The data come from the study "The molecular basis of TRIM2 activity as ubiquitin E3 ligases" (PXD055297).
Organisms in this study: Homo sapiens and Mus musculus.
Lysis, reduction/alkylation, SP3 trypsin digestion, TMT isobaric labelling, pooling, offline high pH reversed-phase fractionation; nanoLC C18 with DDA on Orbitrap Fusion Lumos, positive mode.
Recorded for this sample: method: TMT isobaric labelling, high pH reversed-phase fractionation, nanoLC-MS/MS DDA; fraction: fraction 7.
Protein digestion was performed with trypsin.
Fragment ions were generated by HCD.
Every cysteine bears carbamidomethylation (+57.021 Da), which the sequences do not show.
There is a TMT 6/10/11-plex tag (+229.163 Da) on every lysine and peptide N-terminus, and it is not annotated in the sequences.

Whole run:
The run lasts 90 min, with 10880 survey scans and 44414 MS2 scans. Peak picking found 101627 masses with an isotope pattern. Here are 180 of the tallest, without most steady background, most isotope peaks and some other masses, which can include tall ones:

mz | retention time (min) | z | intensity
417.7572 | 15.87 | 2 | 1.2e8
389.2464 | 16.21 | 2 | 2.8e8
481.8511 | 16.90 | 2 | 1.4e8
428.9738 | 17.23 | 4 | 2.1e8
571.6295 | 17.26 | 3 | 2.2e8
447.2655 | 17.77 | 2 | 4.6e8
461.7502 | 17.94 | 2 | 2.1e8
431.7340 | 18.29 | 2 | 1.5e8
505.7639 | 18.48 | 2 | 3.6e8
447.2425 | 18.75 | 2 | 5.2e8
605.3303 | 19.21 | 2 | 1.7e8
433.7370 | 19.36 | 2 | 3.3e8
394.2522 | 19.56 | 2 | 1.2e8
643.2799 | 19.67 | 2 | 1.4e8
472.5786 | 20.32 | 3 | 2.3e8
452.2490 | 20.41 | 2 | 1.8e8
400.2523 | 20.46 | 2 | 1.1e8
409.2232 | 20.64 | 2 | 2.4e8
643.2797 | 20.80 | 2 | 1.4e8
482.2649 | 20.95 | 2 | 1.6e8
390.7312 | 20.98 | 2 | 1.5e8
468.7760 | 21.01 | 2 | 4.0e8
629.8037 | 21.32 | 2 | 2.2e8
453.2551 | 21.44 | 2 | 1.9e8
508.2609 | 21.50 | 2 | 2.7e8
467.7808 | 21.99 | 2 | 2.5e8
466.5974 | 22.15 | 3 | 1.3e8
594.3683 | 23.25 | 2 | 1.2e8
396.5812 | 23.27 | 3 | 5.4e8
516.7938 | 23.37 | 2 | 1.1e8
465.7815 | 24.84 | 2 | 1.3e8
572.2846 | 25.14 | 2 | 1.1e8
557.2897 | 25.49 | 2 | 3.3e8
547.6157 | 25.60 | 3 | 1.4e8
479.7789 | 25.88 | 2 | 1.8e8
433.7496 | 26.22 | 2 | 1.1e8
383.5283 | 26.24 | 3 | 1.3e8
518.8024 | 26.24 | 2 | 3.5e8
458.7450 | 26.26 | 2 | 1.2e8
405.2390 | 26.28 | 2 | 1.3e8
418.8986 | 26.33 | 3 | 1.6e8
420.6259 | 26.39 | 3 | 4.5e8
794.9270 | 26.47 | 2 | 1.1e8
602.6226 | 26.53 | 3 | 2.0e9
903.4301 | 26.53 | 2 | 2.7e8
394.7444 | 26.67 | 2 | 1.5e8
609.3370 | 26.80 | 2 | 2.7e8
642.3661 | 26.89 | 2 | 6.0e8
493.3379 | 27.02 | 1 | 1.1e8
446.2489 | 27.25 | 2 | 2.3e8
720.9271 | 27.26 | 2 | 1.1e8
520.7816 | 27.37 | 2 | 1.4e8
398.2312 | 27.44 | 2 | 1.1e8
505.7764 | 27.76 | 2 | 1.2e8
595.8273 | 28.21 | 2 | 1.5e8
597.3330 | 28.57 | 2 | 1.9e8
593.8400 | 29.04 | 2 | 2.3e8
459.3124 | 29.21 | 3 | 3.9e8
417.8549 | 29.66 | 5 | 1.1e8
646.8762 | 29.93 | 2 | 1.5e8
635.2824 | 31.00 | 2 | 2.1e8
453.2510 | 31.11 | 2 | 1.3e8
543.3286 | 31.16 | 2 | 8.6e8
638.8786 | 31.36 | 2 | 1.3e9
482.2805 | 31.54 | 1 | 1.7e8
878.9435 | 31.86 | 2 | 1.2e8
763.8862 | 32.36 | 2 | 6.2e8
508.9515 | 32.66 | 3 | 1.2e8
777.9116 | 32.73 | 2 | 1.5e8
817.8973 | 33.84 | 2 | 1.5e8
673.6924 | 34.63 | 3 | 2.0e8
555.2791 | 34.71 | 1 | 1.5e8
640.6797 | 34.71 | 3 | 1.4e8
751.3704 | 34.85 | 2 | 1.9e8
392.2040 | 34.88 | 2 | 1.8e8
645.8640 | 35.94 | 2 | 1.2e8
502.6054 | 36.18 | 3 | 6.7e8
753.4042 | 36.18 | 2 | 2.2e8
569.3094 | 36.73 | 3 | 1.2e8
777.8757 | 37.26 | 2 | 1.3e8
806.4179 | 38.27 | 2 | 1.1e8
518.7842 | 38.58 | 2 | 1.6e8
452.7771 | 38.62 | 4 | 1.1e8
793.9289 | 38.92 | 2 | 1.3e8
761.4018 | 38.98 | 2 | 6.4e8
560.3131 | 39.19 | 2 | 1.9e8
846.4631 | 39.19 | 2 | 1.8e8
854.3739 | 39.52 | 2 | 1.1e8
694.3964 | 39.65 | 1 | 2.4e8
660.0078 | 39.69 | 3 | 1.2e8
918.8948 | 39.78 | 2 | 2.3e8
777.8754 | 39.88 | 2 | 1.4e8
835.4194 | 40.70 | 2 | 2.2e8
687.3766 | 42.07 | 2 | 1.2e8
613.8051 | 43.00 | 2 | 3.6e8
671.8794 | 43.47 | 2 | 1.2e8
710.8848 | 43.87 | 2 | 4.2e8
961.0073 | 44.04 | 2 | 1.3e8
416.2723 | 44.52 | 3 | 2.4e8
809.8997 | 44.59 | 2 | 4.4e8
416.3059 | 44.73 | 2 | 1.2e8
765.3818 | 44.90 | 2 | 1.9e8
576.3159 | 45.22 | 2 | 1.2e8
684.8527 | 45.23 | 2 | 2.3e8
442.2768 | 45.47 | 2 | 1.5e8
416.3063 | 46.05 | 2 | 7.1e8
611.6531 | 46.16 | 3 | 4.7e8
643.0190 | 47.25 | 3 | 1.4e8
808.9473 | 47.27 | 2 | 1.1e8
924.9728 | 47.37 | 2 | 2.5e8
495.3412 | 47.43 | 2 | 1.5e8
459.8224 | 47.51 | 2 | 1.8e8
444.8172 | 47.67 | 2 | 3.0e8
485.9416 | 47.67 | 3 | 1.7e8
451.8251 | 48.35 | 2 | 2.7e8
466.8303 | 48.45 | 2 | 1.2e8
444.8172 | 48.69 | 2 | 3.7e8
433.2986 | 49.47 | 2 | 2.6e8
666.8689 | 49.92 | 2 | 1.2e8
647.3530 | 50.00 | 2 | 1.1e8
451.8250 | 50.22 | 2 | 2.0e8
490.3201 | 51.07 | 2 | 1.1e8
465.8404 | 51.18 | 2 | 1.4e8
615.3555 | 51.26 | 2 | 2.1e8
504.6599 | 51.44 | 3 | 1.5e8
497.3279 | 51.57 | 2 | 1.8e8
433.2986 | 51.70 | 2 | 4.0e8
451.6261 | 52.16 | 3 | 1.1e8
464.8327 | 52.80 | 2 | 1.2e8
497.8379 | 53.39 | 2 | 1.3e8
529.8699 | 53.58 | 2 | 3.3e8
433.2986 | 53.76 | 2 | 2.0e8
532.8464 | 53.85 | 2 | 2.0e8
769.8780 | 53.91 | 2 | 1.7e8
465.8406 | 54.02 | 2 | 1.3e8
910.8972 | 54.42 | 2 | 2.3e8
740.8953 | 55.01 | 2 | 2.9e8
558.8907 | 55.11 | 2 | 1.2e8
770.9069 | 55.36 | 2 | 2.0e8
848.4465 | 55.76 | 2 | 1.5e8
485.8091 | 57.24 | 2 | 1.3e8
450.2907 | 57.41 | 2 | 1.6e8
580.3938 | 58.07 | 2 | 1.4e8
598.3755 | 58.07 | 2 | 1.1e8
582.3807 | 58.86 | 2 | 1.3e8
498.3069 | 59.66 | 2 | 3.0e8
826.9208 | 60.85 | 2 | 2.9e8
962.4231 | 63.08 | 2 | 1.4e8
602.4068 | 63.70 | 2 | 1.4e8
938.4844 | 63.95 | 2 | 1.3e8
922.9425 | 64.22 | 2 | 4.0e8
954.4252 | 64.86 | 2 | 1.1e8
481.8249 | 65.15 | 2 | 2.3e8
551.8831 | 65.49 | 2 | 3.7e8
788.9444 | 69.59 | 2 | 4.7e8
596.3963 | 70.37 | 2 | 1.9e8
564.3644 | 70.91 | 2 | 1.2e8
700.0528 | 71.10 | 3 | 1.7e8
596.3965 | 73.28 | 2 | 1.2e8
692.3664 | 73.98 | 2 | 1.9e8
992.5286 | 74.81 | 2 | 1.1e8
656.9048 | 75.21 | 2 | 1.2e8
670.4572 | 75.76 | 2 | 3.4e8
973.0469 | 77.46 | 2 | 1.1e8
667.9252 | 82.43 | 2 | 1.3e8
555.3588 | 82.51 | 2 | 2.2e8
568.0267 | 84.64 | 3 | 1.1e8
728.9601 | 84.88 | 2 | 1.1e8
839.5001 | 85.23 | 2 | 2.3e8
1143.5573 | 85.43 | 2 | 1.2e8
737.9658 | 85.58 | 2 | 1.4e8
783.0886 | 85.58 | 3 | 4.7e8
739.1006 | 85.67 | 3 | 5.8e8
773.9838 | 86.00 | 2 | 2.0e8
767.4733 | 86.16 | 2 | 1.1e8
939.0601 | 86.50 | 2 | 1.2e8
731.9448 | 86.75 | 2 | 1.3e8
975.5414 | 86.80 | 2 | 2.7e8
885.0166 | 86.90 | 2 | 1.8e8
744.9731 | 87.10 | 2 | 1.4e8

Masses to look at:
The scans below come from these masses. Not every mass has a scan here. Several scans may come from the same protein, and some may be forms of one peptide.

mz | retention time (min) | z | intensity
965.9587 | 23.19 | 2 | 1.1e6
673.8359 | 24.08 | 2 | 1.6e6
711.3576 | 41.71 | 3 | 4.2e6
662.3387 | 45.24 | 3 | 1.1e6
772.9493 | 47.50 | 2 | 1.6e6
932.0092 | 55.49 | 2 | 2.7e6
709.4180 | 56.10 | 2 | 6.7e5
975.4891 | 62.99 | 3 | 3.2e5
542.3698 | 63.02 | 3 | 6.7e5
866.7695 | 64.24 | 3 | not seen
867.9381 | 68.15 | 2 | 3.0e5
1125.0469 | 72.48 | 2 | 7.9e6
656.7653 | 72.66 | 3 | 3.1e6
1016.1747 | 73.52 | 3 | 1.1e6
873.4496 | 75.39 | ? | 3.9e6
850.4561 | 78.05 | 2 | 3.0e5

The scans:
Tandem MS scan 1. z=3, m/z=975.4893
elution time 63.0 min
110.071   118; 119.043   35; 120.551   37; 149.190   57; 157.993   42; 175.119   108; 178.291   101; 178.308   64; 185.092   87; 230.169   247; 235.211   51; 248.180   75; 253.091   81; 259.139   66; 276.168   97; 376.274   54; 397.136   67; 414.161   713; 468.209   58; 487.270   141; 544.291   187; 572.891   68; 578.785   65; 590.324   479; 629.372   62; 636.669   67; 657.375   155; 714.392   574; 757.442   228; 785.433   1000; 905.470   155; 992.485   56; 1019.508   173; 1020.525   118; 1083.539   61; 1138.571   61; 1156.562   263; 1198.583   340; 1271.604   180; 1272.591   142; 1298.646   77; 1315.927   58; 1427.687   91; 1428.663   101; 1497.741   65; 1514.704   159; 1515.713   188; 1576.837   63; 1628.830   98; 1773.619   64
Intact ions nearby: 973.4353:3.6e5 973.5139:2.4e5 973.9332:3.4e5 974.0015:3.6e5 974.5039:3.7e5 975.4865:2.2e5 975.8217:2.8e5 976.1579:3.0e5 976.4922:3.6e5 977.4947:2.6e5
Sequence: AGEGLGAPSNDVISGVDHNSLDSNLTR
P(correct): 99%
Not ruled out: none
Protein: Proline-rich protein 12 (Prr12, E9PYL2)
Annotation: 785.433 b(7) | 414.161 int. PSND | 714.392 b(6) | 590.324 y(5) | 1198.583 b(11) | 1156.562 y(10) | 230.169 tag ion | 757.442 a(7) | 1515.713 y(14) isotope | 544.291 b(4) | 1271.604 y(11) | 1019.508 y(9) | 1514.704 y(14) | 657.375 b(5) | 905.470 y(8) | 487.270 b(3) | 110.071 H immonium | 175.119 y(1) | 276.168 y(2) | 1427.687 y(13) | 185.092 int. PS | 253.091 int. DH | 259.139 y(2)-NH3 | 578.785 y(10)²⁺ | 1138.571 y(10)-H2O

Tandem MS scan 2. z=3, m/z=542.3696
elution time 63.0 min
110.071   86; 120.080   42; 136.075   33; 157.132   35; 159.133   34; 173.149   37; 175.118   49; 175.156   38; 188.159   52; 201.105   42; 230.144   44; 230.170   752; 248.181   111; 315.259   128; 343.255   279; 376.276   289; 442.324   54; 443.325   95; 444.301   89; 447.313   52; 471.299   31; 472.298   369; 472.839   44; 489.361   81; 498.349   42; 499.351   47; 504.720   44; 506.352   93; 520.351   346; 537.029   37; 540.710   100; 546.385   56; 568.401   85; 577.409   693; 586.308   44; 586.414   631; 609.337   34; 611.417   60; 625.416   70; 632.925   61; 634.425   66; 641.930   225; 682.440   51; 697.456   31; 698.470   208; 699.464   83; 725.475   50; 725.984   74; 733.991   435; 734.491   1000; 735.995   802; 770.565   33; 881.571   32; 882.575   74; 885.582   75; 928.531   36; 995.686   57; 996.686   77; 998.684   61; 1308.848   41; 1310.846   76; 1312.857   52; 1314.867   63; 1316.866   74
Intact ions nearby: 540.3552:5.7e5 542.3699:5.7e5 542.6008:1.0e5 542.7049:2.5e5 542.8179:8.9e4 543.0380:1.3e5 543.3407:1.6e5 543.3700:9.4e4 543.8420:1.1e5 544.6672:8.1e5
Sequence: LEPLKPLK
P(correct): 99%
Not ruled out: none
Protein: Proline-rich protein 12 (Prr12, E9PYL2)
Annotation: 230.170 tag ion | 577.409 y(6)²⁺ | 586.414 y(3) | 472.298 b(2) | 520.351 b(5)²⁺ | 376.276 y(1) | 343.255 b(1) | 641.930 y(7)²⁺ | 315.259 a(1) | 444.301 a(2) | 568.401 y(3)-H2O | 489.361 y(2) | 625.416 b(7)²⁺ | 632.925 y(7)-H2O²⁺ | 682.440 b(4)

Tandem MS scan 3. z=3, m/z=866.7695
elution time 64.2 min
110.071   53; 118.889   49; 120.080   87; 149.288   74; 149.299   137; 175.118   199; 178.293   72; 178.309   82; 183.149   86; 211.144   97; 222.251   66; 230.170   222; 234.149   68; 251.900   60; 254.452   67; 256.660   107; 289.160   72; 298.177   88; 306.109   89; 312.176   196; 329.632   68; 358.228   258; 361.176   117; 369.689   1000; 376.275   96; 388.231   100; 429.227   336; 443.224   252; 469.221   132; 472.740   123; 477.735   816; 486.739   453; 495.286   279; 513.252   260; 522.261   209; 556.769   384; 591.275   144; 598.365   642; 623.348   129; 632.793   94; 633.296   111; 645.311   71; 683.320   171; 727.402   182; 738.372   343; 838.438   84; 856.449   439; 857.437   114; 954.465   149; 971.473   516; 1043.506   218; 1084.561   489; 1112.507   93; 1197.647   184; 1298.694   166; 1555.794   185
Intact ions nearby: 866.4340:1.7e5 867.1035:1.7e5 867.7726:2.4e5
Sequence: QHQDFSAS[Dehydrated]STTILDEEPIVNR
P(correct): 70%
Not ruled out: QHQDFSASS[Dehydrated]TTILDEEPIVNR - 10%; QHQDFS[Dehydrated]ASSTTILDEEPIVNR - 5%
The site of the modification is ambiguous.
Protein: U4/U6.U5 tri-snRNP-associated protein 1 (Sart1, Q9Z315)
Annotation under the best match: 369.689 b(4)²⁺ | 477.735 b(6)-H2O²⁺ | 598.365 y(5) | 971.473 y(8) | 1084.561 y(9) | 486.739 b(6)²⁺ | 856.449 y(7) | 556.769 b(8)²⁺ | 738.372 b(4) | 495.286 b(2) | 513.252 b(7)-H2O²⁺ | 358.228 b(1) | 443.224 b(5)²⁺ | 230.170 tag ion | 1043.506 b(7) | 522.261 b(7)²⁺ | 175.118 y(1) | 312.176 b(3)²⁺ | 1555.794 y(14) | 1197.647 y(10) | 727.402 y(6) | 1298.694 y(11) | 954.465 b(6)-H2O | 591.275 b(9)-H2O²⁺ | 623.348 b(3) | 361.176 b(4)-NH3²⁺ | 857.437 y(16)²⁺ | 388.231 y(3) | 211.144 int. PI | 120.080 F immonium | 183.149 int. PI-CO | 838.438 y(7)-H2O | 289.160 y(2) | 110.071 H immonium

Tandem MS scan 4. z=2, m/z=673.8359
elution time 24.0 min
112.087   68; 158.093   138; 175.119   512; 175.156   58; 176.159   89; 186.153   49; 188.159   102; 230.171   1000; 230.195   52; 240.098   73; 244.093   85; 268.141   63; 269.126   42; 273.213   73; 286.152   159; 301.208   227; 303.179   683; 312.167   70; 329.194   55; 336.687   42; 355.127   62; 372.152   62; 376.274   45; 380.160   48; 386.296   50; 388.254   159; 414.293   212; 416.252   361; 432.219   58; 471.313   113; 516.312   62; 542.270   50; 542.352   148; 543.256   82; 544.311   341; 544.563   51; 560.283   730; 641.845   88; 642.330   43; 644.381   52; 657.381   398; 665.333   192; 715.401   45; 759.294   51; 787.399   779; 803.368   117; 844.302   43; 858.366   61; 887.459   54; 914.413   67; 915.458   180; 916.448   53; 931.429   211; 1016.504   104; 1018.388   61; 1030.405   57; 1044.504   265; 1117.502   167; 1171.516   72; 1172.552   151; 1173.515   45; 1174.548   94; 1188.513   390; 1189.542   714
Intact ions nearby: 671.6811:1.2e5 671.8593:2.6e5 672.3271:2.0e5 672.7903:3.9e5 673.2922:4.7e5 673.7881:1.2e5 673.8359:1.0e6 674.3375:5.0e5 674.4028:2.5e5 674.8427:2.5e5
Sequence: WQQDQEQR
P(correct): 99%
Not ruled out: none
Protein: BTB/POZ domain-containing protein KCTD15 (Kctd15, Q8K0E1)
Annotation: 230.171 tag ion | 787.399 b(4) | 560.283 y(4) | 303.179 y(2) | 175.119 y(1) | 416.252 b(1) | 544.311 b(2) | 1044.504 b(6) | 931.429 y(7) | 665.333 p-NH3²⁺ | 915.458 b(5) | 286.152 y(2)-NH3 | 388.254 a(1) | 1172.552 b(7) | 158.093 y(1)-NH3 | 803.368 y(6) | 1016.504 a(6) | 244.093 int. QD | 543.256 y(4)-NH3 | 112.087 R-NH3 immonium | 372.152 int. QQD | 516.312 a(2) | 432.219 y(3) | 887.459 a(5) | 644.381 a(3) | 542.270 y(4)-H2O

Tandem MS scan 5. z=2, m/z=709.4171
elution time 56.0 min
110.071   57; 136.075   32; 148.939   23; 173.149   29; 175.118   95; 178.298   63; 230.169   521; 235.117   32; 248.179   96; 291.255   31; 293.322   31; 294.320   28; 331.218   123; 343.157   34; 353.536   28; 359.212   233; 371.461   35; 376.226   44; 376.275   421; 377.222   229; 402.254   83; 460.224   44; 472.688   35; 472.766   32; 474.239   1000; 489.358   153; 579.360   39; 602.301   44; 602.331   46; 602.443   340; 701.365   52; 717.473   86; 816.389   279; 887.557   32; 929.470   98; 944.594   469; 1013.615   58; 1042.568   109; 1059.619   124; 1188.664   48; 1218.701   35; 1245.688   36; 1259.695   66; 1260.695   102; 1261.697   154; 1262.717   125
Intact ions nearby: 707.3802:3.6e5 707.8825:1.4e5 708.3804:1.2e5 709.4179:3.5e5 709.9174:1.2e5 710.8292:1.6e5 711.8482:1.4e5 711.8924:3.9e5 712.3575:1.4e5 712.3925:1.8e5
Sequence: EN[Deamidated]GAVDIIK
P(correct): 99%
Not ruled out: none
Protein: LINE-1 type transposase domain-containing protein 1 (L1td1, Q587J6)
Annotation: 474.239 b(2) | 230.169 tag ion | 944.594 y(7) | 376.275 y(1) | 602.443 y(3) | 816.389 b(6) | 359.212 b(1) | 489.358 y(2) | 1059.619 y(8) | 331.218 a(1) | 1042.568 b(8) | 929.470 b(7) | 717.473 y(4) | 701.365 b(5) | 602.301 b(4)

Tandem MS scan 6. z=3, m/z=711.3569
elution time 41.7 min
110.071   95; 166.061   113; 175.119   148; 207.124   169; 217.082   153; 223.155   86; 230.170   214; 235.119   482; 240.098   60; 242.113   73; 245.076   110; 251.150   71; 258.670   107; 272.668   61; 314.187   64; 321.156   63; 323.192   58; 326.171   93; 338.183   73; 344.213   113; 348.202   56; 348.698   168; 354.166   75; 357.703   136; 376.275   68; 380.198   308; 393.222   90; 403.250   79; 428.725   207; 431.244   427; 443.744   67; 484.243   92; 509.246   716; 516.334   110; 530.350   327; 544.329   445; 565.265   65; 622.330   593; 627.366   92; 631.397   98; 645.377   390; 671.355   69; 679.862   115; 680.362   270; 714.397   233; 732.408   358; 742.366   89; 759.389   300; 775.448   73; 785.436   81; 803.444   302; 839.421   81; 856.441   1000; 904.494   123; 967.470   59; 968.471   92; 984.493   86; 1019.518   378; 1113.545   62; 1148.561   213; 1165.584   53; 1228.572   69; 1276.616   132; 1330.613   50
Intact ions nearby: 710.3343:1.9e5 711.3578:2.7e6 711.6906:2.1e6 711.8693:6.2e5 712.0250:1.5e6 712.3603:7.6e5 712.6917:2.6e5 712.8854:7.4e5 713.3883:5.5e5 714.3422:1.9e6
Sequence: NSITSATDEQPHIGNYR
P(correct): 99%
Not ruled out: none
Protein: Serine/threonine-protein kinase MARK1 (Mark1, Q8VHJ5)
Annotation: 856.441 y(7) | 509.246 y(4) | 622.330 y(5) | 235.119 int. PH | 544.329 b(3) | 431.244 b(2) | 645.377 b(4) | 1019.518 b(8) | 732.408 b(5) | 380.198 y(6)²⁺ | 803.444 b(6) | 759.389 y(6) | 714.397 b(5)-H2O | 230.170 tag ion | 1148.561 b(9) | 428.725 y(7)²⁺ | 207.124 int. PH-CO | 217.082 int. TD | 175.119 y(1) | 1276.616 b(10) | 904.494 b(7) | 344.213 b(1) | 516.334 a(3) | 245.076 int. DE | 110.071 H immonium | 484.243 y(8)-NH3²⁺ | 627.366 b(4)-H2O | 742.366 y(6)-NH3 | 223.155 int. HI-CO | 984.493 y(8) | 839.421 y(7)-NH3 | 785.436 b(6)-H2O | 403.250 a(2) | 775.448 a(6) | 338.183 y(2) | 251.150 int. HI | 1228.572 y(10) | 321.156 y(2)-NH3 | 1113.545 y(9) | 967.470 y(8)-NH3 | 348.202 int. PHI

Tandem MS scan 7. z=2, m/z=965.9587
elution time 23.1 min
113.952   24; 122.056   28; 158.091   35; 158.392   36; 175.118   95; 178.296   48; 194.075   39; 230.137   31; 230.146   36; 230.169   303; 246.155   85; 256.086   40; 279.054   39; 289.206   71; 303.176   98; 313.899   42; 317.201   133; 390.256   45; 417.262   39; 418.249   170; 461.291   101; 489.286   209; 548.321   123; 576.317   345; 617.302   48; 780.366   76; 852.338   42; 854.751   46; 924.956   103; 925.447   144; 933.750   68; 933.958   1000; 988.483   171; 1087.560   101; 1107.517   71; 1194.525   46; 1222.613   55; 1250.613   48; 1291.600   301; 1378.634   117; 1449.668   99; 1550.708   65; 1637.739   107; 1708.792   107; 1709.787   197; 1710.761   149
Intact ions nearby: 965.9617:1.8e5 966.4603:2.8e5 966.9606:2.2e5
Sequence: STASPSNNVYSGGSM[Oxidation]AR
P(correct): 99%
Not ruled out: none
Protein: Serine/threonine-protein kinase MARK1 (Mark1, Q8VHJ5)
Annotation: 933.958 p-CH4SO²⁺ | 576.317 b(4) | 230.169 tag ion | 1291.600 y(13)-CH4SO | 489.286 b(3) | 988.483 b(8) | 418.249 b(2) | 317.201 b(1) | 548.321 a(4) | 1378.634 y(14)-CH4SO | 461.291 a(3) | 1087.560 b(9) | 1449.668 y(15)-CH4SO | 175.118 y(1) | 246.155 y(2) | 780.366 y(8)-CH4SO | 289.206 a(1) | 1107.517 y(11)-CH4SO | 1550.708 y(16)-CH4SO | 617.302 y(7)-CH4SO | 1250.613 b(10) | 390.256 a(2) | 158.091 y(1)-NH3

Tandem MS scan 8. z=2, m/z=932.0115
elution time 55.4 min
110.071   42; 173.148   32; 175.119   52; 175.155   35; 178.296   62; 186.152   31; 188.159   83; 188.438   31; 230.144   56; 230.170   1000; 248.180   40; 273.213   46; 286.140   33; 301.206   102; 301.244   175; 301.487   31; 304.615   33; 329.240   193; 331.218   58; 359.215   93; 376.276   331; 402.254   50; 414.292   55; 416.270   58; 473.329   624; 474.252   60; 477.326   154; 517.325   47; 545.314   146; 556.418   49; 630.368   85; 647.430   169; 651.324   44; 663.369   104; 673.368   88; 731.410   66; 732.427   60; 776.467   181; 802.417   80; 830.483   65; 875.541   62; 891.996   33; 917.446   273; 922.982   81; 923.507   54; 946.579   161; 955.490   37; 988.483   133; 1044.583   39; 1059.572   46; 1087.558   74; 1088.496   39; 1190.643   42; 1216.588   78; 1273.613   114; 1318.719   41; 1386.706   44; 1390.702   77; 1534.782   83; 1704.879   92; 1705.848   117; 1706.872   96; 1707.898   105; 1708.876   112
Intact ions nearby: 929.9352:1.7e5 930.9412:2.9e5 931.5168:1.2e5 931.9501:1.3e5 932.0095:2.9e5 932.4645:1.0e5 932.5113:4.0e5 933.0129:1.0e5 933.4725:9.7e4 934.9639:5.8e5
Sequence: VSEQEDAVEGLTK
P(correct): 99%
Not ruled out: none
Protein: LINE-1 type transposase domain-containing protein 1 (L1td1, Q587J6)
Annotation: 230.170 tag ion | 376.276 y(1) | 917.446 b(6) | 329.240 b(1) | 776.467 y(5) | 301.244 a(1) | 647.430 y(4) | 946.579 y(7) | 477.326 y(2) | 545.314 b(3) | 988.483 b(7) | 1273.613 b(10) | 673.368 b(4) | 1534.782 y(12) | 802.417 b(5) | 1216.588 b(9) | 1087.558 b(8) | 875.541 y(6) | 416.270 b(2) | 923.507 p-NH3²⁺ | 517.325 a(3) | 1386.706 b(11) | 1190.643 y(9) | 1318.719 y(10) | 1044.583 y(8)-NH3 | 286.140 int. DAV

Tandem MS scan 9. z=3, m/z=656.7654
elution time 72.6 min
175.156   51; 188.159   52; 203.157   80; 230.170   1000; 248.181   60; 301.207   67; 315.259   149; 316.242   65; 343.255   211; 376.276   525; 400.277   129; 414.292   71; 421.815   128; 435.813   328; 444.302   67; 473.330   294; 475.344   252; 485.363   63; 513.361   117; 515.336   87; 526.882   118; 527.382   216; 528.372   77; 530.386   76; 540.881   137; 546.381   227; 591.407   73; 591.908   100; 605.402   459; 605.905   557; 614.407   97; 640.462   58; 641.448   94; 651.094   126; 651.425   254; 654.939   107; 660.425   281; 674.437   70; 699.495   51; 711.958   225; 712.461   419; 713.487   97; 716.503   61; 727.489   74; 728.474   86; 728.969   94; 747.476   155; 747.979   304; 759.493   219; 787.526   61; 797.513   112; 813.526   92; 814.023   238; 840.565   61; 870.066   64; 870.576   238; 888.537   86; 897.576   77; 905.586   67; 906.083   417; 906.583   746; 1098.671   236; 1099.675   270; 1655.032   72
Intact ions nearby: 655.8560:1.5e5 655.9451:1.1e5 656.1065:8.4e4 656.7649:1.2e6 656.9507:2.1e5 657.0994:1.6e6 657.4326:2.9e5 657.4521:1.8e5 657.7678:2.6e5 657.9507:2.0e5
Sequence: LGLKPLEVNAVK
P(correct): 99%
Not ruled out: none
Protein: U4/U6.U5 tri-snRNP-associated protein 1 (Sart1, Q9Z315)
Annotation: 230.170 tag ion | 605.905 b(7)²⁺ isotope | 376.276 y(1) | 605.402 b(7)²⁺ | 435.813 b(4)²⁺ | 660.425 y(4) | 1099.675 y(8) isotope | 651.425 p-NH3³⁺ isotope | 475.344 y(2) | 1098.671 y(8) | 546.381 y(3) | 711.958 b(9)²⁺ | 759.493 y(5) | 343.255 b(1) | 747.476 b(10)²⁺ | 315.259 a(1) | 540.881 b(6)²⁺ | 400.277 b(2) | 651.094 p-NH3³⁺ | 513.361 b(3) | 654.939 b(8)²⁺ | 728.969 y(9)²⁺ isotope | 813.526 y(11)²⁺ | 888.537 y(6) | 728.474 y(9)²⁺ | 528.372 y(3)-H2O | 485.363 a(3)

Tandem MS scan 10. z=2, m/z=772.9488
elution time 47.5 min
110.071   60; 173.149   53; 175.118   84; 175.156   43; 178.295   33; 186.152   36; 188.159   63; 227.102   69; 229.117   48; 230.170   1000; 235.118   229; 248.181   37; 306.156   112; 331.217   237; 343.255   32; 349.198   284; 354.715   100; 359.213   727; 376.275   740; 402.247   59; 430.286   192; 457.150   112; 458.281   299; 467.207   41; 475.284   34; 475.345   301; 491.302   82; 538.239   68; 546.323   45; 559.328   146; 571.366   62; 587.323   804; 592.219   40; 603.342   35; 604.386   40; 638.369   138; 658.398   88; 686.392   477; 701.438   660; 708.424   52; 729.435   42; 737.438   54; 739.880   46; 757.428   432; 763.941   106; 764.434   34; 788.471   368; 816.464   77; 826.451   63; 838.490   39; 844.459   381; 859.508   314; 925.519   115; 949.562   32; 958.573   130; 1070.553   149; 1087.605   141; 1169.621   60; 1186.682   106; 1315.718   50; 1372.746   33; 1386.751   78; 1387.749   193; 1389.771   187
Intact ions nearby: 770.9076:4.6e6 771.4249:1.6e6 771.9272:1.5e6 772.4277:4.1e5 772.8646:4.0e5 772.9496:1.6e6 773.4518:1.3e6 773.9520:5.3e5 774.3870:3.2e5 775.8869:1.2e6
Sequence: EVEVASPEVK
P(correct): 99%
Not ruled out: none
Protein: LINE-1 type transposase domain-containing protein 1 (L1td1, Q587J6)
Annotation: 230.170 tag ion | 587.323 b(3) | 376.275 y(1) | 359.213 b(1) | 701.438 y(4) | 686.392 b(4) | 757.428 b(5) | 844.459 b(6) | 788.471 y(5) | 859.508 y(6) | 475.345 y(2) | 458.281 b(2) | 331.217 a(1) | 430.286 a(2) | 1070.553 b(8) | 559.328 a(3) | 958.573 y(7) | 763.941 p-H2O²⁺ | 1186.682 y(9) | 658.398 a(4) | 816.464 a(6) | 227.102 int. PE | 826.451 b(6)-H2O | 1169.621 b(9) | 229.117 int. VE | 729.435 a(5) | 604.386 y(3) | 764.434 p-NH3²⁺

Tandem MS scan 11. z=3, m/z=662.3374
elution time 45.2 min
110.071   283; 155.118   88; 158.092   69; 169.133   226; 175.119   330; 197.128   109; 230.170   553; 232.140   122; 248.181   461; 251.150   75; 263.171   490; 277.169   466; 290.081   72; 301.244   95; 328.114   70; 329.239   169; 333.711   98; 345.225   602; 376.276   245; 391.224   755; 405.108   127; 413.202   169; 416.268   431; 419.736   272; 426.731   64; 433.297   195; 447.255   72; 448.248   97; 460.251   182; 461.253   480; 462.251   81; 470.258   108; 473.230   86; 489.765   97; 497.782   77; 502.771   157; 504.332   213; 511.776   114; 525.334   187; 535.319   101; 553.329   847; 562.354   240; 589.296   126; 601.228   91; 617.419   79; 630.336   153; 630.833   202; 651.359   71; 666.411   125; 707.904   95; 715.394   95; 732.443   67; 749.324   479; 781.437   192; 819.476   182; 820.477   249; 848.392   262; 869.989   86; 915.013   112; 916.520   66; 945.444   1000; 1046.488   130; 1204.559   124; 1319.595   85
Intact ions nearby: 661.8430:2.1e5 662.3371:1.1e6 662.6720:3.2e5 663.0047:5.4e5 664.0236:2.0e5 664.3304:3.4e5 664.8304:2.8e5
Sequence: VSHLDGTTPVCEDIGR
P(correct): 99%
Not ruled out: none
Protein: Cytochrome b-c1 complex subunit 1, mitochondrial (Uqcrc1, Q9CZ13)
Annotation: 945.444 y(8) | 553.329 b(3) | 391.224 b(5)²⁺ | 345.225 y(3) | 230.170 tag ion | 461.253 b(7)-H2O²⁺ | 749.324 y(6) | 277.169 b(3)²⁺ | 416.268 b(2) | 175.119 y(1) | 110.071 H immonium | 419.736 b(6)²⁺ | 848.392 y(7) | 169.133 int. PV-CO | 781.437 b(5) | 525.334 a(3) | 460.251 y(4) | 329.239 b(1) | 1046.488 y(9) | 405.108 int. CED | 589.296 y(5) | 666.411 b(4) | 1204.559 y(11) | 232.140 y(2) | 511.776 b(8)-H2O²⁺ | 197.128 int. PV | 470.258 b(7)²⁺ | 535.319 b(3)-H2O | 333.711 b(4)²⁺ | 301.244 a(1) | 601.228 int. PVCED | 473.230 y(8)²⁺ | 1319.595 y(12) | 251.150 int. HL | 290.081 int. CE | 158.092 y(1)-NH3

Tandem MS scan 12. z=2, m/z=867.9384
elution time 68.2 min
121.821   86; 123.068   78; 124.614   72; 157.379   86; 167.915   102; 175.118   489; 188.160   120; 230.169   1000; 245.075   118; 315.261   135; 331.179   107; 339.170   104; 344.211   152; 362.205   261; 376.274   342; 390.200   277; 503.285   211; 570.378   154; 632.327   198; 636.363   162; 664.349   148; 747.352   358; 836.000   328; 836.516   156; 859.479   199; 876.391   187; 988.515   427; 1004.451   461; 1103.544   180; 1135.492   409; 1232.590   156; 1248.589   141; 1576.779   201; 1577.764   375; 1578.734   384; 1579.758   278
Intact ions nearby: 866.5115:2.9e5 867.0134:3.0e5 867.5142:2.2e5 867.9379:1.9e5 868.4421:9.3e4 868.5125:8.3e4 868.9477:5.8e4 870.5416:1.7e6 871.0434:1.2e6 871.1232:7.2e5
Sequence: CLEDEQMLQAIR
P(correct): 99%
Not ruled out: none
Protein: Phosphatidylinositol-3-phosphate phosphatase MTMR7 (Mtmr7, Q9Z2C9)
Annotation: 230.169 tag ion | 175.118 y(1) | 1004.451 b(6) | 988.515 y(8) | 1135.492 b(7) | 747.352 b(4) | 390.200 b(1) | 362.205 a(1) | 503.285 b(2) | 859.479 y(7) | 632.327 b(3) | 876.391 b(5) | 1103.544 y(9) | 1232.590 y(10) | 1248.589 b(8) | 245.075 int. ED

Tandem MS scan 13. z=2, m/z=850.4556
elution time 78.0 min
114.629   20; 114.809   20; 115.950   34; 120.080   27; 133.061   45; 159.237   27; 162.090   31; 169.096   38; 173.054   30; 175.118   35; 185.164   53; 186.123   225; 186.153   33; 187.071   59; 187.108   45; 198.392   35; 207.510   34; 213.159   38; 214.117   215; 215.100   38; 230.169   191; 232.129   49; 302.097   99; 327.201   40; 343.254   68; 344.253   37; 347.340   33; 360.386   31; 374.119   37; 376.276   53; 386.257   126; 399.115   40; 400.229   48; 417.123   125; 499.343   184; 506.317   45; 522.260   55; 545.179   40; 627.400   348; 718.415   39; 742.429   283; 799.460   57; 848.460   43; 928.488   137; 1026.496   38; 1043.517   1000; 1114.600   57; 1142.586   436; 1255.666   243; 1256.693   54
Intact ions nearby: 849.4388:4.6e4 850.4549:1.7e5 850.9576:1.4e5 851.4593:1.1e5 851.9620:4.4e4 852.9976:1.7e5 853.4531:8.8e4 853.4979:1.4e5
Sequence: GVLQDGEDVLVNVN
P(correct): 99%
Not ruled out: none
Protein: U4/U6.U5 tri-snRNP-associated protein 1 (Sart1, Q9Z315)
Annotation: 1043.517 b(8) | 1142.586 b(9) | 627.400 b(4) | 742.429 b(5) | 1255.666 b(10) | 214.117 y(2)-H2O | 230.169 tag ion | 499.343 b(3) | 928.488 b(7) | 386.257 b(2) | 417.123 int. DGED | 302.097 int. DGE | 187.071 int. GE | 799.460 b(6) | 185.164 int. VL-CO | 232.129 y(2) | 133.061 y(1) | 327.201 int. LVN | 215.100 y(2)-NH3 | 213.159 int. VL | 1026.496 b(8)-NH3 | 173.054 int. DG

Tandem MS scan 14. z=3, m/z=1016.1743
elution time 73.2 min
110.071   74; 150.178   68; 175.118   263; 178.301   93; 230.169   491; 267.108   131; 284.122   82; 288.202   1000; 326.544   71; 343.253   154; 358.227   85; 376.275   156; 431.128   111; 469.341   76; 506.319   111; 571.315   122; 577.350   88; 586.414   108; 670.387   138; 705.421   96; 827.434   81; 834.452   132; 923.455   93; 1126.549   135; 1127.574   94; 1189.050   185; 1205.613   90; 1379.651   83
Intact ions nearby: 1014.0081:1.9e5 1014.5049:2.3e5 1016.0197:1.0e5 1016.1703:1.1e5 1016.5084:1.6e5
Sequence: LYAQEYEFEADEDKADVPADIR via the M+1 peak
P(correct): 90%
Not ruled out: none
Protein: Proline-rich protein 12 (Prr12, E9PYL2)
Annotation: 288.202 y(2) | 230.169 tag ion | 175.118 y(1) | 343.253 b(1) | 670.387 y(6) | 1126.549 b(7) | 834.452 b(5) | 571.315 y(5) | 506.319 b(2) | 705.421 b(4) | 577.350 b(3) | 1379.651 b(20)²⁺ | 284.122 int. PAD

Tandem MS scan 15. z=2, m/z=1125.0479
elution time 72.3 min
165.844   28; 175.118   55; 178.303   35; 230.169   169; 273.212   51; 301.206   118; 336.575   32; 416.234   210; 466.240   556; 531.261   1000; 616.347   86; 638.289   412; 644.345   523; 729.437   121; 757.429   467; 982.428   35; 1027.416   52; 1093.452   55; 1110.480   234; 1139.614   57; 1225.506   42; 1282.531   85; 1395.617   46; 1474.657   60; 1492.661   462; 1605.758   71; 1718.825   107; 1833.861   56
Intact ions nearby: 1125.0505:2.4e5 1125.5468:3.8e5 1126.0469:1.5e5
Sequence: ADDLLPLGDQTQDGDFGSR
P(correct): 99%
Not ruled out: none
Protein: U4/U6.U5 tri-snRNP-associated protein 1 (Sart1, Q9Z315)
Annotation: 531.261 b(3) | 466.240 y(4) | 644.345 b(4) | 757.429 b(5) | 1492.661 y(14) | 638.289 y(6) | 1110.480 y(10) | 416.234 b(2) | 230.169 tag ion | 729.437 a(5) | 301.206 b(1) | 1718.825 y(16) | 616.347 a(4) | 1282.531 y(12) | 1605.758 y(15) | 1474.657 y(14)-H2O | 1139.614 b(9) | 1833.861 y(17) | 175.118 y(1) | 1093.452 y(10)-NH3 | 273.212 a(1) | 1395.617 y(13) | 1225.506 y(11) | 982.428 y(9)

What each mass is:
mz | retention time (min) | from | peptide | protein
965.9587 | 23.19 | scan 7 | STASPSNNVYSGGSM[Oxidation]AR | Mark1
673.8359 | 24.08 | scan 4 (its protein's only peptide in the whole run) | WQQDQEQR | Kctd15 (rests on one peptide)
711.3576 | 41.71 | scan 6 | NSITSATDEQPHIGNYR | Mark1
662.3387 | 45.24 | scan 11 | VSHLDGTTPVCEDIGR | Uqcrc1
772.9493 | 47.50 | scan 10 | EVEVASPEVK | L1td1
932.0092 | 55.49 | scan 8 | VSEQEDAVEGLTK | L1td1
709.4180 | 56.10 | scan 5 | EN[Deamidated]GAVDIIK | L1td1
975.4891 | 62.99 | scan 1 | AGEGLGAPSNDVISGVDHNSLDSNLTR | Prr12
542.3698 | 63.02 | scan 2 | LEPLKPLK | Prr12
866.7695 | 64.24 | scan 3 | QHQDFSAS[Dehydrated]STTILDEEPIVNR (site uncertain) | Sart1
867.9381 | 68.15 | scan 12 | CLEDEQMLQAIR | Mtmr7
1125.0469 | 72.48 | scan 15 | ADDLLPLGDQTQDGDFGSR | Sart1
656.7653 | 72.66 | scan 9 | LGLKPLEVNAVK | Sart1
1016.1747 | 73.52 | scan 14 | LYAQEYEFEADEDKADVPADIR via the M+1 peak | Prr12
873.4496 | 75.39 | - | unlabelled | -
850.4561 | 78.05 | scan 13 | GVLQDGEDVLVNVN | Sart1

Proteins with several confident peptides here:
- Scans 1, 2 and 14: 3 peptides of Proline-rich protein 12 (Prr12, E9PYL2). These scans cover residues 1087-1108, 1210-1217 and 1225-1251 of its 2035 residues.
- Scans 3, 9, 13 and 15: 4 peptides of U4/U6.U5 tri-snRNP-associated protein 1 (Sart1, Q9Z315). These scans cover residues 130-141, 280-293, 420-438 and 622-642 of its 806 residues.
- Scans 5, 8 and 10: 3 peptides of LINE-1 type transposase domain-containing protein 1 (L1td1, Q587J6). These scans cover residues 318-327, 582-594 and 633-641 of its 782 residues.
- Scans 6 and 7: 2 peptides of Serine/threonine-protein kinase MARK1 (Mark1, Q8VHJ5). These scans cover residues 45-61 and 485-501 of its 795 residues.